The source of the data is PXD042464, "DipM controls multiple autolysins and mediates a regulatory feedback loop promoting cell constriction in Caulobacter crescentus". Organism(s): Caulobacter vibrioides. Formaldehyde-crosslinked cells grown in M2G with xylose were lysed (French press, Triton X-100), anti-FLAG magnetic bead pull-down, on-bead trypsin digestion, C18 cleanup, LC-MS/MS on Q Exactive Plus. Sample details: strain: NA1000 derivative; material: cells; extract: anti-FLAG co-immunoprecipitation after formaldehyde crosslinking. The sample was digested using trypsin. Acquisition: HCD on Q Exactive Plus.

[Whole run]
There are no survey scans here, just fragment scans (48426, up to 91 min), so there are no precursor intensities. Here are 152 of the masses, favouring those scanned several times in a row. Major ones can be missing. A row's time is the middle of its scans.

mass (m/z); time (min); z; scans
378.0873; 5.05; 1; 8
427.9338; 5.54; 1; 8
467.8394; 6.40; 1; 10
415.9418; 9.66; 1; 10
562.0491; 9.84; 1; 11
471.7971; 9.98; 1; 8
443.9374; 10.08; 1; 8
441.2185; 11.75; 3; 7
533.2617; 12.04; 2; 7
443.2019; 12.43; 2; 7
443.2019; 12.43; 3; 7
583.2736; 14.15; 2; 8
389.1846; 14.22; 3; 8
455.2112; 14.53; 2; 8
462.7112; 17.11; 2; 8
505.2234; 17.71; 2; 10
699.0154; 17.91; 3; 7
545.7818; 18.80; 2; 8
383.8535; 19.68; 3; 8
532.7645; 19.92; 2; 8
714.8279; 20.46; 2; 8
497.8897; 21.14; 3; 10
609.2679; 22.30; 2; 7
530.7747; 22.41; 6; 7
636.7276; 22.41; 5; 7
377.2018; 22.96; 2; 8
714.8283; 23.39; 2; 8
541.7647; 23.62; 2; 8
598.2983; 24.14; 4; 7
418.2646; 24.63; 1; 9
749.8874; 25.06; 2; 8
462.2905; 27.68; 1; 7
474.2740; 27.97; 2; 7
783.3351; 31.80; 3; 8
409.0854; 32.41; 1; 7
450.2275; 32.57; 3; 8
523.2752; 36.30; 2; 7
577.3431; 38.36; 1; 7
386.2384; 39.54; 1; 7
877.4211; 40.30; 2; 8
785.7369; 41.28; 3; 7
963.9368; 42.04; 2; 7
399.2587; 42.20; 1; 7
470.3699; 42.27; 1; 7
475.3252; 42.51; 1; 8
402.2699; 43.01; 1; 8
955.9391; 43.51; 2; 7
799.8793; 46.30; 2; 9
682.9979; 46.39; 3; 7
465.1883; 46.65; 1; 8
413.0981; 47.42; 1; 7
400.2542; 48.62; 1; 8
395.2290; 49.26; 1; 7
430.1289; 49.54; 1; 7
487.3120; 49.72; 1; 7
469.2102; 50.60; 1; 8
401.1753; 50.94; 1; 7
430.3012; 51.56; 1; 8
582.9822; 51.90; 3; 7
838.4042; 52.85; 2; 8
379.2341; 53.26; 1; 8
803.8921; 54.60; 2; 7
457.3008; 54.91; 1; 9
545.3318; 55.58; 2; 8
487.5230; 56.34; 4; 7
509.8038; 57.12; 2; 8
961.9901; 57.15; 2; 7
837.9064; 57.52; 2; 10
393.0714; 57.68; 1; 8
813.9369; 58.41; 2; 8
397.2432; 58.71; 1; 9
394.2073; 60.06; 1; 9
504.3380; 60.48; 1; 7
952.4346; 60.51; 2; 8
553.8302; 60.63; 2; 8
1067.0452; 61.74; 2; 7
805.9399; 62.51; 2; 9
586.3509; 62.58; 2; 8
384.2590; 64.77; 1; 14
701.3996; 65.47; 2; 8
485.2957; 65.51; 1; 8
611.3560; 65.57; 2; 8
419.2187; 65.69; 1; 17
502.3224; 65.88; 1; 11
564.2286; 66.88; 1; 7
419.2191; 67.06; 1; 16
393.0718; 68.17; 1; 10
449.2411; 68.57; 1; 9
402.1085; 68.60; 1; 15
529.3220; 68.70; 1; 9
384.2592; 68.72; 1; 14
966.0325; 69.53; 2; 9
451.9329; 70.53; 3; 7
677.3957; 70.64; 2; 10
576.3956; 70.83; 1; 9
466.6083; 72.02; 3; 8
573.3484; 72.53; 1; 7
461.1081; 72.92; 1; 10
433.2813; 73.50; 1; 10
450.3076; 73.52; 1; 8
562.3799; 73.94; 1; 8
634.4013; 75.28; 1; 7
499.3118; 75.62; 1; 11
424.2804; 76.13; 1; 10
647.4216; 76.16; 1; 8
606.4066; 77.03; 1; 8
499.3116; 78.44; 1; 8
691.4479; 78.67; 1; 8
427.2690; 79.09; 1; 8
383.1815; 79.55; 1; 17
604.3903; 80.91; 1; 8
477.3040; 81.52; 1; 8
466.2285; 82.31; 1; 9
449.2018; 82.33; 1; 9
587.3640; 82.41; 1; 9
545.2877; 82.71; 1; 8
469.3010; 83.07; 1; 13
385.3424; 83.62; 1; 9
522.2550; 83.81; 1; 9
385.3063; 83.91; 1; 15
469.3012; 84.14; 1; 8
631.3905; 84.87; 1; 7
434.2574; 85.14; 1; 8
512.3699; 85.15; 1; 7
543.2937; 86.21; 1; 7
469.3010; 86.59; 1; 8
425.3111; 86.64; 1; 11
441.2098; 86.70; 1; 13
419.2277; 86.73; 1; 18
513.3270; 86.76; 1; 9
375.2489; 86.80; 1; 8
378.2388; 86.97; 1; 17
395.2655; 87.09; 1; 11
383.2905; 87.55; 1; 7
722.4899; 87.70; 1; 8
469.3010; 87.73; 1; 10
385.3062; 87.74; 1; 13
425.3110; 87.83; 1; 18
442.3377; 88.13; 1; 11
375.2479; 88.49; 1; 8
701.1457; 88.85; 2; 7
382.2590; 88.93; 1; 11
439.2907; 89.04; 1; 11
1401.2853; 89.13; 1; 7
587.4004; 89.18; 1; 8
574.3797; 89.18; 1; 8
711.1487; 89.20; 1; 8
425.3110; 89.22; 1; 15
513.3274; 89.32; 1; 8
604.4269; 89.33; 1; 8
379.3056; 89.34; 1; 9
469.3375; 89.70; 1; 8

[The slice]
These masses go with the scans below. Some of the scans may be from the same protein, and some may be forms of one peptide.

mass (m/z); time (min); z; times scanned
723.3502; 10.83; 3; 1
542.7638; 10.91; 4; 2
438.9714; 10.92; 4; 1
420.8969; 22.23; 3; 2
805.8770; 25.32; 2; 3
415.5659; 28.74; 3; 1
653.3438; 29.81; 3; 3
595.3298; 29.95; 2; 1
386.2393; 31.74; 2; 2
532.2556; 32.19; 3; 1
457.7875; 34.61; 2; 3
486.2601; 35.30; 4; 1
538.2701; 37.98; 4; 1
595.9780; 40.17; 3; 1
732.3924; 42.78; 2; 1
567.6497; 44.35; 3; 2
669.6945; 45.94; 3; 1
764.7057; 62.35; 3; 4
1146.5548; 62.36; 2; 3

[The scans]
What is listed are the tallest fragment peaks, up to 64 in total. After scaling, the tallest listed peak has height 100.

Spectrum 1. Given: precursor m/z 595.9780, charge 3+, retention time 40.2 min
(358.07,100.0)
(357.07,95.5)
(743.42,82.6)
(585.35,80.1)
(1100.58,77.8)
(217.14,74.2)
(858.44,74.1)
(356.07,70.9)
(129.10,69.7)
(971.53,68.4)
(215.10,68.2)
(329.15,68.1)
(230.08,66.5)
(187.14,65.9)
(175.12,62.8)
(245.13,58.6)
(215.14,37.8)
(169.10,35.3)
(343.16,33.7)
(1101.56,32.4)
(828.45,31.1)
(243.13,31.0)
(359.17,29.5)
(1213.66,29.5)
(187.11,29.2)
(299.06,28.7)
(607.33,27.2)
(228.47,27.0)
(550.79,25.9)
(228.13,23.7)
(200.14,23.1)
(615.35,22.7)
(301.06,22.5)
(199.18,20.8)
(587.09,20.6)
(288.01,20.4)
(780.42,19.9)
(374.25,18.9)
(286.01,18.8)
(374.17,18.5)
Plausible peptides: {"VDNLMIELDGTPNKAR": "almost certain"}
Assigned peaks: 175.12 = y1, 187.11 = a2, 215.10 = b2, 329.15 = b3, 343.16 = DNL internal, 359.17 = NLM internal, 374.17 = MIE internal, 374.25 = y3, 550.79 = y10++, 585.35 = y5, 607.33 = y11++, 743.42 = y7, 858.44 = y8, 971.53 = y9, 1100.58 = y10, 1213.66 = y11

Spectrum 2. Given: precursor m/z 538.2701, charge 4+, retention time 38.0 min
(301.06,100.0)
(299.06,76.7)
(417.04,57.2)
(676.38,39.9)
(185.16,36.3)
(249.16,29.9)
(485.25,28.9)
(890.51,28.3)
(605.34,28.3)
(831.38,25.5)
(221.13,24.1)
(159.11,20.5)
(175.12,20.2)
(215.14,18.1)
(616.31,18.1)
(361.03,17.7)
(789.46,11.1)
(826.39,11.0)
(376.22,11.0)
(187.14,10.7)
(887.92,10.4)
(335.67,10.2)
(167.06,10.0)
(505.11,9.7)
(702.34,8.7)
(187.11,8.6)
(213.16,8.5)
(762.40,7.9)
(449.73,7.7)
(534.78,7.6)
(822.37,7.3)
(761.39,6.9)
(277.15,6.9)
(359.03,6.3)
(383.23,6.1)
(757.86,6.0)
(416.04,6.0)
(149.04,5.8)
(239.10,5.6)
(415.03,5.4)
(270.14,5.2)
Plausible peptides: {"VIYLEEGDYVALDHDSRR": "almost certain"}
Assigned peaks: 175.12 = y1, 185.16 = a2, 213.16 = b2, 335.67 = y5++, 376.22 = b3, 449.73 = y7++, 485.25 = y8++, 534.78 = y9++, 616.31 = y10++, 702.34 = y12++, 822.37 = y14-H2O++, 831.38 = y14++, 887.92 = y15++

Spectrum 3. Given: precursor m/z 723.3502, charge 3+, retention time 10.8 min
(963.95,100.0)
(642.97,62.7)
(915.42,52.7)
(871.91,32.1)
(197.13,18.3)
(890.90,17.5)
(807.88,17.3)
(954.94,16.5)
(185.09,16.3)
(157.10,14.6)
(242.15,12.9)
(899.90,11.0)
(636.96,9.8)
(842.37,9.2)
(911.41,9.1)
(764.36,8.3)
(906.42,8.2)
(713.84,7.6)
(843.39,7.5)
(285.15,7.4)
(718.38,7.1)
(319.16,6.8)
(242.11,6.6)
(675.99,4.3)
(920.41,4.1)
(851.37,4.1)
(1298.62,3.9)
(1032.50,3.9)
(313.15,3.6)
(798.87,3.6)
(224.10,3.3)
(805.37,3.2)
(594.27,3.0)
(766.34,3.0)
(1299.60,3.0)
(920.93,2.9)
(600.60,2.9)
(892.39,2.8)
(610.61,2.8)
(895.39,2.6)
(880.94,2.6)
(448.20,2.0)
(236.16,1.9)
Plausible peptides: {"AAVPSGASTGAHEANEKRDGDK": "almost certain"}
Assigned peaks: 157.10 = PS-CO internal, 185.09 = PS internal, 197.13 = VP internal, 224.10 = PSG-H2O internal, 242.11 = PSG internal, 242.15 = b3, 313.15 = PSGA internal, 319.16 = y3, 642.97 = y19+++, 675.99 = y20+++, 713.84 = y13++, 718.38 = y6, 764.36 = y14++, 798.87 = y15-H2O++, 807.88 = y15++, 843.39 = y16++, 871.91 = y17++, 906.42 = y18-H2O++, 915.42 = y18++, 954.94 = y19-H2O++, 963.95 = y19++, 1032.50 = y9, 1298.62 = y11

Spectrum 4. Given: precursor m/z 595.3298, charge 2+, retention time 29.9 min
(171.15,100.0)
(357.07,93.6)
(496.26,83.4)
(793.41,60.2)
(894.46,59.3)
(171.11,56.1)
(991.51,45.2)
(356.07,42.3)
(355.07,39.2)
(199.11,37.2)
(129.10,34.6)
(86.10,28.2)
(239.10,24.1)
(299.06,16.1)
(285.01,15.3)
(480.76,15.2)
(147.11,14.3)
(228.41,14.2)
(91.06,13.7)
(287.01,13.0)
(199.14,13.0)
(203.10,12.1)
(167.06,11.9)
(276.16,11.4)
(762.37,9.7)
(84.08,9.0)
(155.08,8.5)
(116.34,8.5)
Plausible peptides: {"VVPTSSVMLEK": "almost certain"}
Assigned peaks: 84.08 = imm(K-NH3), 86.10 = imm(L/I), 129.10 = y1-H2O, 147.11 = y1, 171.11 = PT-CO internal, 171.15 = a2, 199.11 = PT internal, 199.14 = b2, 276.16 = y2, 496.26 = y9++, 793.41 = y7, 894.46 = y8, 991.51 = y9

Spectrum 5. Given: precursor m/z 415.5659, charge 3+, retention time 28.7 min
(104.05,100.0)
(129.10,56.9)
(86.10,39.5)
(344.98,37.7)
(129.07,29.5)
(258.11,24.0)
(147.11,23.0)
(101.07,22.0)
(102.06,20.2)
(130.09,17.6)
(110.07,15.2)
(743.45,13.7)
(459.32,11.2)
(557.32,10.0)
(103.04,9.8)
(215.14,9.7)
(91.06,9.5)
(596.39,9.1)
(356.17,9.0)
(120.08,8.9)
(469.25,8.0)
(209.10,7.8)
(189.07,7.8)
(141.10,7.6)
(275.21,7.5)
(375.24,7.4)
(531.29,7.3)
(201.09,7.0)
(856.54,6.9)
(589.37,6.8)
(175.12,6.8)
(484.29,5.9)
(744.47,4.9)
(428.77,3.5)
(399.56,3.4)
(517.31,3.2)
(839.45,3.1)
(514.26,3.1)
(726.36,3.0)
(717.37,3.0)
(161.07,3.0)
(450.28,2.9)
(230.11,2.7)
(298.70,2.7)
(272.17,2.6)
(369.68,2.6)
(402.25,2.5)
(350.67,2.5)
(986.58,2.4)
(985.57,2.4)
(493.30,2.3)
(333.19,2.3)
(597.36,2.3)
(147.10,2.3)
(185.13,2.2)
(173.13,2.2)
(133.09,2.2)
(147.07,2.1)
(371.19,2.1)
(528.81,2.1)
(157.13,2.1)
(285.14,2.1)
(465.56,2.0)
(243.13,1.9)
Plausible peptides: {"MGAEIFHALKK": "almost certain"}
Assigned peaks: 86.10 = imm(L/I), 101.07 = GA-CO internal, 102.06 = imm(E), 104.05 = imm(M), 110.07 = imm(H), 120.08 = imm(F), 129.07 = GA internal, 129.10 = y1-H2O, 130.09 = y1-NH3, 147.11 = y1, 157.13 = AL-CO internal, 161.07 = a2, 185.13 = AL internal, 189.07 = b2, 201.09 = AE internal, 209.10 = HA internal, 215.14 = EI-CO internal, 243.13 = EI internal, 258.11 = GAE internal, 275.21 = y2, 298.70 = y5++, 356.17 = FHA internal, 371.19 = GAEI internal, 428.77 = y7++, 450.28 = HALK internal, 459.32 = y4, 469.25 = IFHA internal, 484.29 = y8-H2O++, 493.30 = y8++, 528.81 = y9++, 557.32 = y10++, 596.39 = y5, 743.45 = y6, 856.54 = y7, 985.57 = y8

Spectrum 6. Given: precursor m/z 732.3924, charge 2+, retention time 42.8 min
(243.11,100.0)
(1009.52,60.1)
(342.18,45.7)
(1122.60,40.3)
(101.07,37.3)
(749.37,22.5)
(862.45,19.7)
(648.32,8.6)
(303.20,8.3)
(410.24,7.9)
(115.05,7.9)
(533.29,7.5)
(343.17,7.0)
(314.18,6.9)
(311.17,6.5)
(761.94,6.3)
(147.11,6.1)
Plausible peptides: {"GGQVIFITDTEGVK": "almost certain"}
Assigned peaks: 101.07 = imm(Q), 115.05 = b2, 147.11 = y1, 243.11 = b3, 303.20 = y3, 314.18 = a4, 342.18 = b4, 533.29 = y5, 648.32 = y6, 749.37 = y7, 862.45 = y8, 1009.52 = y9, 1122.60 = y10

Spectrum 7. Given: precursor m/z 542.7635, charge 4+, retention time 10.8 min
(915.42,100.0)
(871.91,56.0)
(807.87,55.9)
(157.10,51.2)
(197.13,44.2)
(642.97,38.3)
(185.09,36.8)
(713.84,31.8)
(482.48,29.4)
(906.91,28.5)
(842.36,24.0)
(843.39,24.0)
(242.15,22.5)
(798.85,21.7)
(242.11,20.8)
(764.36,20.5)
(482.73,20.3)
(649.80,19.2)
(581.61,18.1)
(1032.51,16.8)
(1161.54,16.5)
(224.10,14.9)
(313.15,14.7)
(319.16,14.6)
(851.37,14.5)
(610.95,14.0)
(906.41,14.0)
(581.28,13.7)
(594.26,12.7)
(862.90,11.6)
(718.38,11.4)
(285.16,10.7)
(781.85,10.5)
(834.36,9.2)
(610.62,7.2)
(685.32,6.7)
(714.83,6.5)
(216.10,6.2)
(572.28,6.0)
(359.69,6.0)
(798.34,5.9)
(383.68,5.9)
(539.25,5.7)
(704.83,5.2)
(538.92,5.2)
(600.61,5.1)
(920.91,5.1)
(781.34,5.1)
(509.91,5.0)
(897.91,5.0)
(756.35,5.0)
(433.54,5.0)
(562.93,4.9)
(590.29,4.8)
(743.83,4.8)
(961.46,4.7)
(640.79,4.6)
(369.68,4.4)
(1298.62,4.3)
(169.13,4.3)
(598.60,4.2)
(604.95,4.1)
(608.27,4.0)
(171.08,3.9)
Same neutral mass as scan 3, at another charge and at about the same time. Shared peaks include scan 3's y11, y13++, y14++, y15++, y16++, y17++, y18++ and y19+++.
Plausible peptides: {"AAVPSGASTGAHEANEKRDGDK": "almost certain"}
Assigned peaks: 157.10 = PS-CO internal, 169.13 = VP-CO internal, 185.09 = PS internal, 197.13 = VP internal, 216.10 = SGA internal, 224.10 = PSG-H2O internal, 242.11 = PSG internal, 242.15 = b3, 313.15 = PSGA internal, 319.16 = y3, 359.69 = y6++, 433.54 = y11+++, 482.48 = y19++++, 482.73 = y19++++ isotope, 509.91 = y14+++, 538.92 = y15+++, 539.25 = y15+++ isotope, 572.28 = y5-H2O, 581.28 = y10++, 581.61 = y17+++, 590.29 = y5, 610.62 = y18+++, 610.95 = y18+++ isotope, 640.79 = y11-H2O++, 642.97 = y19+++, 649.80 = y11++, 685.32 = y12++, 704.83 = y13-H2O++, 713.84 = y13++, 718.38 = y6, 764.36 = y14++, 807.87 = y15++, 843.39 = y16++, 862.90 = y17-H2O++, 871.91 = y17++, 906.41 = y18-H2O++, 906.91 = y18-NH3++, 915.42 = y18++, 961.46 = y8, 1032.51 = y9, 1161.54 = y10, 1298.62 = y11

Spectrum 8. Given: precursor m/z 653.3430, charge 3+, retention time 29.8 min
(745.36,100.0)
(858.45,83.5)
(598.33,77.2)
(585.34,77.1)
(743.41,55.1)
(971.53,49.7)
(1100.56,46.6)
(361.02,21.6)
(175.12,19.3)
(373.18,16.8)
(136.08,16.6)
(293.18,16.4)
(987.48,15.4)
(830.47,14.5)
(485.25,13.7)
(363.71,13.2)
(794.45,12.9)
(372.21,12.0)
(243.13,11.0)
Relative to scan 1, this peptide measures about 172.10 Da heavier. Shared peaks include that scan's y1, y5, y7 and y9.
Plausible peptides: {"RVDNLM(ox)IELDGTPNKAR": "almost certain"}
Assigned peaks: 175.12 = y1, 243.13 = IE internal, 293.18 = y5++, 372.21 = y7++, 373.18 = b6++, 485.25 = b4, 585.34 = y5, 598.33 = b5, 743.41 = y7, 745.36 = b6, 794.45 = b7-CH4SO, 858.45 = b7, 971.53 = y9, 987.48 = b8, 1100.56 = b9

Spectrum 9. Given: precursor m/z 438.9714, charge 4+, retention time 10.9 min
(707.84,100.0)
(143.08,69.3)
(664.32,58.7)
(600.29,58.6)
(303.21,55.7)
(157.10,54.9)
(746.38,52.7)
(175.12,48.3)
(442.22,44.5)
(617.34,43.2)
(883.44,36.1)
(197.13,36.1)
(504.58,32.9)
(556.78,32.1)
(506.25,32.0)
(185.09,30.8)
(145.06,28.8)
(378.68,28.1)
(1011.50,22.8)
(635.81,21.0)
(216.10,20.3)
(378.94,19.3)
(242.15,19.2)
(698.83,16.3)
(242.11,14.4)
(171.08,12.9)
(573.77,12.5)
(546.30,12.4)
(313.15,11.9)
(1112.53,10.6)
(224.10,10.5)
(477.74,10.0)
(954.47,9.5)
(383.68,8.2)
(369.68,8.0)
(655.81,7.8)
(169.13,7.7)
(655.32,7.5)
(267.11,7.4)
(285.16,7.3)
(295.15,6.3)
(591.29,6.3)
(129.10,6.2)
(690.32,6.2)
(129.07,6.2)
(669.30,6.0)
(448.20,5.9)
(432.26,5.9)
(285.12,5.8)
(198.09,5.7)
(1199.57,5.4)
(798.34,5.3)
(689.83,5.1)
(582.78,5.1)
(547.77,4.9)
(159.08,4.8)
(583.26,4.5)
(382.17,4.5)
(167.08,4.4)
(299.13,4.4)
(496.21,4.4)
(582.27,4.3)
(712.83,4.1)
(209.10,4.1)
Against scan 7, the neutral mass is about 415.17 Da lighter. Shared peaks include scan 7's b3. Shifted by that mass: scan 7's y5 to 175.12 (y1 here), y6 to 303.21 (y2 here), y8 to 546.30 (y4 here), y9 to 617.34 (y5 here), y10 to 746.38 (y6 here).
Plausible peptides: {"AAVPSGASTGAHEANEKR": "almost certain"}
Assigned peaks: 129.07 = GA internal, 143.08 = b2, 145.06 = SG internal, 157.10 = PS-CO internal, 159.08 = AS internal, 167.08 = PS-H2O internal, 169.13 = VP-CO internal, 175.12 = y1, 185.09 = PS internal, 197.13 = VP internal, 198.09 = SGA-H2O internal, 209.10 = AH internal, 216.10 = SGA internal, 224.10 = PSG-H2O internal, 242.11 = PSG internal, 242.15 = b3, 267.11 = HE internal, 295.15 = y7+++, 303.21 = y2, 313.15 = PSGA internal, 378.68 = y15++++, 378.94 = y15++++ isotope, 432.26 = y3, 442.22 = y7++, 477.74 = y8++, 504.58 = y15+++, 506.25 = y9++, 546.30 = y4, 547.77 = y10-H2O++, 556.78 = y10++, 591.29 = y11-H2O++, 600.29 = y11++, 617.34 = y5, 635.81 = y12++, 655.32 = y13-H2O++, 655.81 = y13-NH3++, 664.32 = y13++, 698.83 = y14-H2O++, 707.84 = y14++, 746.38 = y6, 883.44 = y7, 954.47 = y8, 1011.50 = y9, 1199.57 = y11

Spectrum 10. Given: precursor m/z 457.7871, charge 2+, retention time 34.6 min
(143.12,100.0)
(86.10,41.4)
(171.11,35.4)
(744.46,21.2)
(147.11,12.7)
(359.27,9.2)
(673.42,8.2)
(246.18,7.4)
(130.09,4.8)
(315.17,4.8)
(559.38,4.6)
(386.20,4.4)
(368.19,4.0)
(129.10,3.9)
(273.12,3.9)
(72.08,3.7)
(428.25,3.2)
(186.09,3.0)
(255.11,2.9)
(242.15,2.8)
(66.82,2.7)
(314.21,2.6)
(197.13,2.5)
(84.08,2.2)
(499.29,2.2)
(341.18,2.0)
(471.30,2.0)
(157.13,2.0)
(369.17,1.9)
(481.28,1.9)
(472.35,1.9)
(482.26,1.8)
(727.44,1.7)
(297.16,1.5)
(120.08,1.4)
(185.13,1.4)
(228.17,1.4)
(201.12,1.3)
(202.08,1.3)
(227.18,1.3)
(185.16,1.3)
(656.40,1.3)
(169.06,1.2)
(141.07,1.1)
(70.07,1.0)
Plausible peptides: {"GLANSILVK": "almost certain"}
Assigned peaks: 72.08 = imm(V), 84.08 = imm(K-NH3), 86.10 = imm(L/I), 129.10 = y1-H2O, 130.09 = y1-NH3, 143.12 = a2, 147.11 = y1, 157.13 = LA-CO internal, 171.11 = b2, 185.13 = LA internal, 186.09 = AN internal, 201.12 = SI internal, 202.08 = NS internal, 227.18 = IL internal, 228.17 = y2-H2O, 242.15 = b3, 246.18 = y2, 255.11 = ANS-H2O internal, 273.12 = ANS internal, 297.16 = NSI-H2O internal, 314.21 = SIL internal, 315.17 = NSI internal, 359.27 = y3, 386.20 = LANS internal, 428.25 = NSIL internal, 472.35 = y4, 559.38 = y5, 656.40 = y6-NH3, 673.42 = y6, 727.44 = y7-NH3, 744.46 = y7

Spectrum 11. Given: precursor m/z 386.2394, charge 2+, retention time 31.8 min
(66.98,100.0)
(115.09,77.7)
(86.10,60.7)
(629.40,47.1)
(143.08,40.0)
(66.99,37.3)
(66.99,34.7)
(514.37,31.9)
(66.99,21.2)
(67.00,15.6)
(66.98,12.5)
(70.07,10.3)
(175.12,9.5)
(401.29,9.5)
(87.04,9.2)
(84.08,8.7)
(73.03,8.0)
Plausible peptides: {"AADLLLR": "highly likely", "AADLIIR": "less likely"}
Assigned peaks, assuming the first: 86.10 = imm(L/I), 115.09 = a2, 143.08 = b2, 175.12 = y1, 401.29 = y3, 514.37 = y4, 629.40 = y5

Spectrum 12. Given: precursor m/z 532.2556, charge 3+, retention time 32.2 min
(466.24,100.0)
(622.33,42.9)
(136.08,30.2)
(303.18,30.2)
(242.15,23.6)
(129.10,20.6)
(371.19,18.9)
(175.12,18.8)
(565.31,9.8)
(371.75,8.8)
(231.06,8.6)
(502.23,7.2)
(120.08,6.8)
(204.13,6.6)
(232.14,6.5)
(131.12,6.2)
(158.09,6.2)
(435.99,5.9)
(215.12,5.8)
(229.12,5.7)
Plausible peptides: {"IQEMLDDQGVYAGR": "almost certain"}
Assigned peaks: 136.08 = imm(Y), 158.09 = y1-NH3, 175.12 = y1, 215.12 = y2-NH3, 229.12 = LD internal, 231.06 = DD internal, 232.14 = y2, 242.15 = b2, 303.18 = y3, 371.19 = b3, 466.24 = y4, 502.23 = b4, 565.31 = y5, 622.33 = y6

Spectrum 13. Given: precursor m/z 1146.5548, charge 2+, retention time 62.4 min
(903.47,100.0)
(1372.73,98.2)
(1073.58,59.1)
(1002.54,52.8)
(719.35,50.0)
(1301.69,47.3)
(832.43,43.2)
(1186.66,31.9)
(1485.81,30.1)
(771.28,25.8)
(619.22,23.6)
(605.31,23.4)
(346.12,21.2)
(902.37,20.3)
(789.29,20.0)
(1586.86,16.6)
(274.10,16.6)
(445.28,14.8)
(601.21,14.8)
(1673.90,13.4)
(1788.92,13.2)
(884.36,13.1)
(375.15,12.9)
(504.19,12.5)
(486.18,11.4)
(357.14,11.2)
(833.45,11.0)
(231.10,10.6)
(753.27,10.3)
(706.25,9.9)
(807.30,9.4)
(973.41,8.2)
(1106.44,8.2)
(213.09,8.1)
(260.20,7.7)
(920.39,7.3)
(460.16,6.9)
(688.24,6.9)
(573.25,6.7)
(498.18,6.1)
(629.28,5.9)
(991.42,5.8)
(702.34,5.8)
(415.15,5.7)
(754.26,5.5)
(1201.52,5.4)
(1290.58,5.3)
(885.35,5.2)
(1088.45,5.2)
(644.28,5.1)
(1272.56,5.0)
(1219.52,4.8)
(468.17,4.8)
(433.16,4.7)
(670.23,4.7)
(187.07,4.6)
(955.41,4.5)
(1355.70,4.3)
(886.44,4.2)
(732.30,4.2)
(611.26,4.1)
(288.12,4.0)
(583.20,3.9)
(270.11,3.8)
Plausible peptides: {"SGETEDSTIADLAVALNC(cam)GQIK": "almost certain"}
Assigned peaks: 187.07 = GE internal, 213.09 = ET-H2O internal, 231.10 = ET internal, 260.20 = y2, 270.11 = GET-H2O internal, 274.10 = b3, 288.12 = GET internal, 346.12 = TED internal, 357.14 = b4-H2O, 375.15 = b4, 433.16 = TEDS internal, 445.28 = y4, 460.16 = NC(cam)GQ internal, 486.18 = b5-H2O, 504.19 = b5, 601.21 = b6-H2O, 605.31 = y5, 619.22 = b6, 688.24 = b7-H2O, 706.25 = b7, 719.35 = y6, 789.29 = b8-H2O, 807.30 = b8, 832.43 = y7, 886.44 = y8-NH3, 902.37 = b9-H2O, 903.47 = y8, 920.39 = b9, 973.41 = b10-H2O, 991.42 = b10, 1002.54 = y9, 1073.58 = y10, 1088.45 = b11-H2O, 1106.44 = b11, 1186.66 = y11, 1201.52 = b12-H2O, 1219.52 = b12, 1272.56 = b13-H2O, 1290.58 = b13, 1301.69 = y12, 1355.70 = y13-NH3, 1372.73 = y13, 1485.81 = y14, 1586.86 = y15, 1673.90 = y16, 1788.92 = y17

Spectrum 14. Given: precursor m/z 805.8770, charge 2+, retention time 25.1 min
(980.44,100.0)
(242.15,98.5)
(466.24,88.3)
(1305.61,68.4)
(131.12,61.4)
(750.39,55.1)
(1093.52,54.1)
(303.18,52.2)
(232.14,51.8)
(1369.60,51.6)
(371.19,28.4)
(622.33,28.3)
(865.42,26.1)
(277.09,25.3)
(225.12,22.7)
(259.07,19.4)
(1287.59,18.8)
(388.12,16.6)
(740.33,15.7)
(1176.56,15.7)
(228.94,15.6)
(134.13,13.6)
Relative to scan 12, the neutral mass is about 15.99 Da heavier. The peaks in common include that scan's b2, b3, y2, y3, y4 and y6.
Plausible peptides: {"IQEM(ox)LDDQGVYAGR": "almost certain"}
Assigned peaks: 225.12 = b2-NH3, 232.14 = y2, 242.15 = b2, 259.07 = EM(ox)-H2O internal, 277.09 = EM(ox) internal, 303.18 = y3, 371.19 = b3, 466.24 = y4, 622.33 = y6, 740.33 = y13-H2O++, 750.39 = y7, 865.42 = y8, 980.44 = y9, 1093.52 = y10, 1176.56 = y11-CH4SO, 1305.61 = y12-CH4SO, 1369.60 = y12

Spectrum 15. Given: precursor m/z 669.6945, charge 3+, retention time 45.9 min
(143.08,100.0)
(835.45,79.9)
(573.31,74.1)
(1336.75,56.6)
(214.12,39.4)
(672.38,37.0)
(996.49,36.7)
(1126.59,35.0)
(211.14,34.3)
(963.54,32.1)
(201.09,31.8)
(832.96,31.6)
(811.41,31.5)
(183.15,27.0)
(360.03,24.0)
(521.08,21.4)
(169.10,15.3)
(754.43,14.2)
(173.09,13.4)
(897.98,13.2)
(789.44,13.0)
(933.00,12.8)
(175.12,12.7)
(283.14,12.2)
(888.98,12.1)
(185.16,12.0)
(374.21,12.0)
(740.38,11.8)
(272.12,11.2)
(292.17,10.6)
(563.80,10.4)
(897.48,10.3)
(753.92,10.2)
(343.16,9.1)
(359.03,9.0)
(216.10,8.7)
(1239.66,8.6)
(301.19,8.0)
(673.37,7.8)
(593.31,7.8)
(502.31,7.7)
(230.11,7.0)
Plausible peptides: {"AAAESAGLPLYKYVGGVNAR": "almost certain"}
Assigned peaks: 143.08 = b2, 173.09 = AE-CO internal, 175.12 = y1, 183.15 = LP-CO internal, 201.09 = AE internal, 211.14 = LP internal, 214.12 = b3, 216.10 = SAG internal, 272.12 = AAE internal, 292.17 = YK internal, 343.16 = b4, 374.21 = PLY internal, 502.31 = PLYK internal, 563.80 = y10++, 573.31 = y6, 672.38 = y7, 753.92 = y14++, 789.44 = y15++, 832.96 = y16++, 835.45 = y8, 897.48 = y17++, 897.98 = y17++ isotope, 933.00 = y18++, 963.54 = y9, 1126.59 = y10, 1336.75 = y12

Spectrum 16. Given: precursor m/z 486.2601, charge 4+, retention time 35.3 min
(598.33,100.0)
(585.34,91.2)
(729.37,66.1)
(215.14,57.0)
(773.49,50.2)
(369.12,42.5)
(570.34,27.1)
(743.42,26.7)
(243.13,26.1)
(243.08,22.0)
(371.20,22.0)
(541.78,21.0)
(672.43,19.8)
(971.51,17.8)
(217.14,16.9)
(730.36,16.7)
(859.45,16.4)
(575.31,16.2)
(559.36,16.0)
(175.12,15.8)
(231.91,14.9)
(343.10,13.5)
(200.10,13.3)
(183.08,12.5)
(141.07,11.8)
Relative to scan 8, this peptide measures about 16.00 Da lighter. The peaks in common include scan 8's b5, y1, y5 and y7. Shifted by that mass: scan 8's b6 to 729.37.
Plausible peptides: {"RVDNLMIELDGTPNKAR": "highly likely"}
Assigned peaks: 175.12 = y1, 215.14 = IE-CO internal, 243.13 = IE internal, 371.20 = b3, 541.78 = y10-H2O++, 570.34 = a5, 585.34 = y5, 598.33 = b5, 729.37 = b6, 743.42 = y7, 971.51 = precursor++

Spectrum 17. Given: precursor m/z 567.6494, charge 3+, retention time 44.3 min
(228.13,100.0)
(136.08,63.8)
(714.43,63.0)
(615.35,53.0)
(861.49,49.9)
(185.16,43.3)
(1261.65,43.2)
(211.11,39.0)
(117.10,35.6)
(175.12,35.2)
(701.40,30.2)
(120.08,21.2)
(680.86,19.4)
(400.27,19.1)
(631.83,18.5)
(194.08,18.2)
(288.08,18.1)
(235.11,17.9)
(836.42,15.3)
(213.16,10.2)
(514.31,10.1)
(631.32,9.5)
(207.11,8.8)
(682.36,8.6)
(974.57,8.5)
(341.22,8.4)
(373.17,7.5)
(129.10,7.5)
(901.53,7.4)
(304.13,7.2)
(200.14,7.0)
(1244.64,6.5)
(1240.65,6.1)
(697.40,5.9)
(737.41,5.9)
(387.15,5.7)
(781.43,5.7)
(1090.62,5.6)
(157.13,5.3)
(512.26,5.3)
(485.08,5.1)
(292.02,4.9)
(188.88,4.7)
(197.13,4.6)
Plausible peptides: {"VQLVGDDLFVTNPKR": "almost certain"}
Assigned peaks: 120.08 = imm(F), 175.12 = y1, 185.16 = LV-CO internal, 200.14 = a2, 211.11 = b2-NH3, 213.16 = LV internal, 228.13 = b2, 288.08 = GDD internal, 341.22 = b3, 387.15 = VGDD internal, 400.27 = y3, 514.31 = y4, 615.35 = y5, 631.32 = y11++, 680.86 = y12++, 697.40 = y6-NH3, 714.43 = y6, 737.41 = y13++, 861.49 = y7, 974.57 = y8, 1244.64 = y11-NH3, 1261.65 = y11

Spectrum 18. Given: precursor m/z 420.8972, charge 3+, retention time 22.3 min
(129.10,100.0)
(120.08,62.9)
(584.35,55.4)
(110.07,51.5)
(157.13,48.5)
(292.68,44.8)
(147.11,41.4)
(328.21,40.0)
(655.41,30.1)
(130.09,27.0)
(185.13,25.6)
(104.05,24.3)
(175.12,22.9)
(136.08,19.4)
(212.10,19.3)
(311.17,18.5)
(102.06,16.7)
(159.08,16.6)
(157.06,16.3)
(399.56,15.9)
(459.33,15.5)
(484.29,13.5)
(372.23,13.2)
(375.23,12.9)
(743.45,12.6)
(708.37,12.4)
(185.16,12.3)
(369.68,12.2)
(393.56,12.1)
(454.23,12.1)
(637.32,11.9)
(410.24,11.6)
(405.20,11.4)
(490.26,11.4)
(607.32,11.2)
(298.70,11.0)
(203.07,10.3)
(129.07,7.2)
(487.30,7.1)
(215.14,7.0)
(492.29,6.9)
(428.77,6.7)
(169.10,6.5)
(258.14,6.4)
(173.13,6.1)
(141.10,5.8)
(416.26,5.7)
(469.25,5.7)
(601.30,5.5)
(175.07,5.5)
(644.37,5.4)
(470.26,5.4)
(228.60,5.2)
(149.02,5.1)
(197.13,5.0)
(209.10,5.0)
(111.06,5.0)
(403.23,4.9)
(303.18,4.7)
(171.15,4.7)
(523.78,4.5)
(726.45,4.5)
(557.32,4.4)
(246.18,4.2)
Against scan 5, the neutral mass is about 15.99 Da heavier. Shared peaks include that scan's y1, y4, y5++, y6, y7++ and y10++.
Plausible peptides: {"M(ox)GAEIFHALKK": "almost certain"}
Assigned peaks: 102.06 = imm(E), 104.05 = imm(M), 110.07 = imm(H), 120.08 = imm(F), 129.10 = y1-H2O, 130.09 = y1-NH3, 147.11 = y1, 212.10 = b3-CH4SO, 298.70 = y5++, 372.23 = y6++, 399.56 = precursor-CH4SO+++, 428.77 = y7++, 454.23 = b5-CH4SO, 459.33 = y4, 469.25 = IFHA internal, 484.29 = y8-H2O++, 557.32 = y10++, 601.30 = b6-CH4SO, 743.45 = y6

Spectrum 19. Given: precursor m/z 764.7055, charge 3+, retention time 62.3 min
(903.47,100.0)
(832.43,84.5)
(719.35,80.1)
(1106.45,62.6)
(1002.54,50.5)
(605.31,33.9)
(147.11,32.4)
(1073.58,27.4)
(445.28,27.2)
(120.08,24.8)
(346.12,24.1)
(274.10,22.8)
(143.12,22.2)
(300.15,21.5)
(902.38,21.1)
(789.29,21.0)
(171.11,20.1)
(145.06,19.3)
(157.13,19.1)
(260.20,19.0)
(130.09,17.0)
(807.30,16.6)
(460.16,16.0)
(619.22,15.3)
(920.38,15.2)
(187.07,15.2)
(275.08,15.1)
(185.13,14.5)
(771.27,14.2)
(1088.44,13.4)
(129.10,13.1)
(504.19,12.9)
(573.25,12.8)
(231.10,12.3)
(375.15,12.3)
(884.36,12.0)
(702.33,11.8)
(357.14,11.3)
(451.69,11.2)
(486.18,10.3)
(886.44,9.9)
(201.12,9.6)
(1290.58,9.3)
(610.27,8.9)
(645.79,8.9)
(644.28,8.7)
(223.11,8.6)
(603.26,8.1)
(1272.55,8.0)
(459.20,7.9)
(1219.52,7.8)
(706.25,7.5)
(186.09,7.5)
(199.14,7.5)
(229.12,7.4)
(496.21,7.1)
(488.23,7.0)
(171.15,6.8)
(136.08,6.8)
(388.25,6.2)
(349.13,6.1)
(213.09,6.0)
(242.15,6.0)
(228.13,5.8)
Same neutral mass as scan 13, at another charge and at about the same time. Shared peaks include scan 13's y2, y4, y5, y6, y7, y8, y9 and y10.
Plausible peptides: {"SGETEDSTIADLAVALNC(cam)GQIK": "almost certain"}
Assigned peaks: 129.10 = y1-H2O, 130.09 = y1-NH3, 143.12 = AV-CO internal, 145.06 = b2, 147.11 = y1, 157.13 = IA-CO internal, 171.11 = AV internal, 185.13 = IA internal, 186.09 = GQ internal, 187.07 = GE internal, 201.12 = DL-CO internal, 213.09 = ET-H2O internal, 228.13 = LN internal, 229.12 = DL internal, 231.10 = ET internal, 242.15 = QI internal, 260.20 = y2, 274.10 = b3, 275.08 = NC(cam) internal, 300.15 = IAD internal, 346.12 = C(cam)GQ internal, 357.14 = b4-H2O, 375.15 = b4, 388.25 = y3, 445.28 = y4, 459.20 = ALNC(cam) internal, 460.16 = NC(cam)GQ internal, 486.18 = b5-H2O, 504.19 = b5, 605.31 = y5, 619.22 = b6, 702.33 = y6-NH3, 706.25 = b7, 719.35 = y6, 789.29 = b8-H2O, 807.30 = b8, 832.43 = y7, 886.44 = y8-NH3, 902.38 = b9-H2O, 903.47 = y8, 920.38 = b9, 1002.54 = y9, 1073.58 = y10, 1088.44 = b11-H2O, 1106.45 = b11, 1219.52 = b12, 1272.55 = b13-H2O, 1290.58 = b13

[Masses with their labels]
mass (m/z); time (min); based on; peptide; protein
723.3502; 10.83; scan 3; AAVPSGASTGAHEANEKRDGDK; eno
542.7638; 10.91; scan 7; AAVPSGASTGAHEANEKRDGDK; eno
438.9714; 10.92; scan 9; AAVPSGASTGAHEANEKR; eno
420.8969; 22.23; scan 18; M(ox)GAEIFHALKK; eno
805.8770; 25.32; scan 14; IQEM(ox)LDDQGVYAGR; eno
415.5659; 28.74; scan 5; MGAEIFHALKK; eno
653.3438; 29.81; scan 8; RVDNLM(ox)IELDGTPNKAR; eno
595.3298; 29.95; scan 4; VVPTSSVMLEK; glmS
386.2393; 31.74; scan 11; AADLLLR; corC
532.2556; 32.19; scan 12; IQEMLDDQGVYAGR; eno
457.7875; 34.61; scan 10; GLANSILVK; eno
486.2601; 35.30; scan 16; RVDNLMIELDGTPNKAR; eno
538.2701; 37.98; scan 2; VIYLEEGDYVALDHDSRR; glmS
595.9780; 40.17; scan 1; VDNLMIELDGTPNKAR; eno
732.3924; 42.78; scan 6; GGQVIFITDTEGVK; glmS
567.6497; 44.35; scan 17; VQLVGDDLFVTNPKR; eno
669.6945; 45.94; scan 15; AAAESAGLPLYKYVGGVNAR; eno
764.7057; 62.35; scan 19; SGETEDSTIADLAVALNC(cam)GQIK; eno
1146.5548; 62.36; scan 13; SGETEDSTIADLAVALNC(cam)GQIK; eno

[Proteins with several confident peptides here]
- Scans 1, 3, 5, 7, 8, 9, 10, 12, 13, 14, 15, 16, 17, 18 and 19: 10 peptides of Enolase (eno, B8GW68). These scans cover residues 35-56, 89-105, 121-140, 181-191, 307-321, 329-337, 367-388 and 407-420 of its 426 residues.
- Scans 2, 4 and 6: 3 peptides of Glutamine--fructose-6-phosphate aminotransferase [isomerizing] (glmS, Q9ABV2). These scans cover residues 203-220, 235-245 and 537-550 of its 606 residues.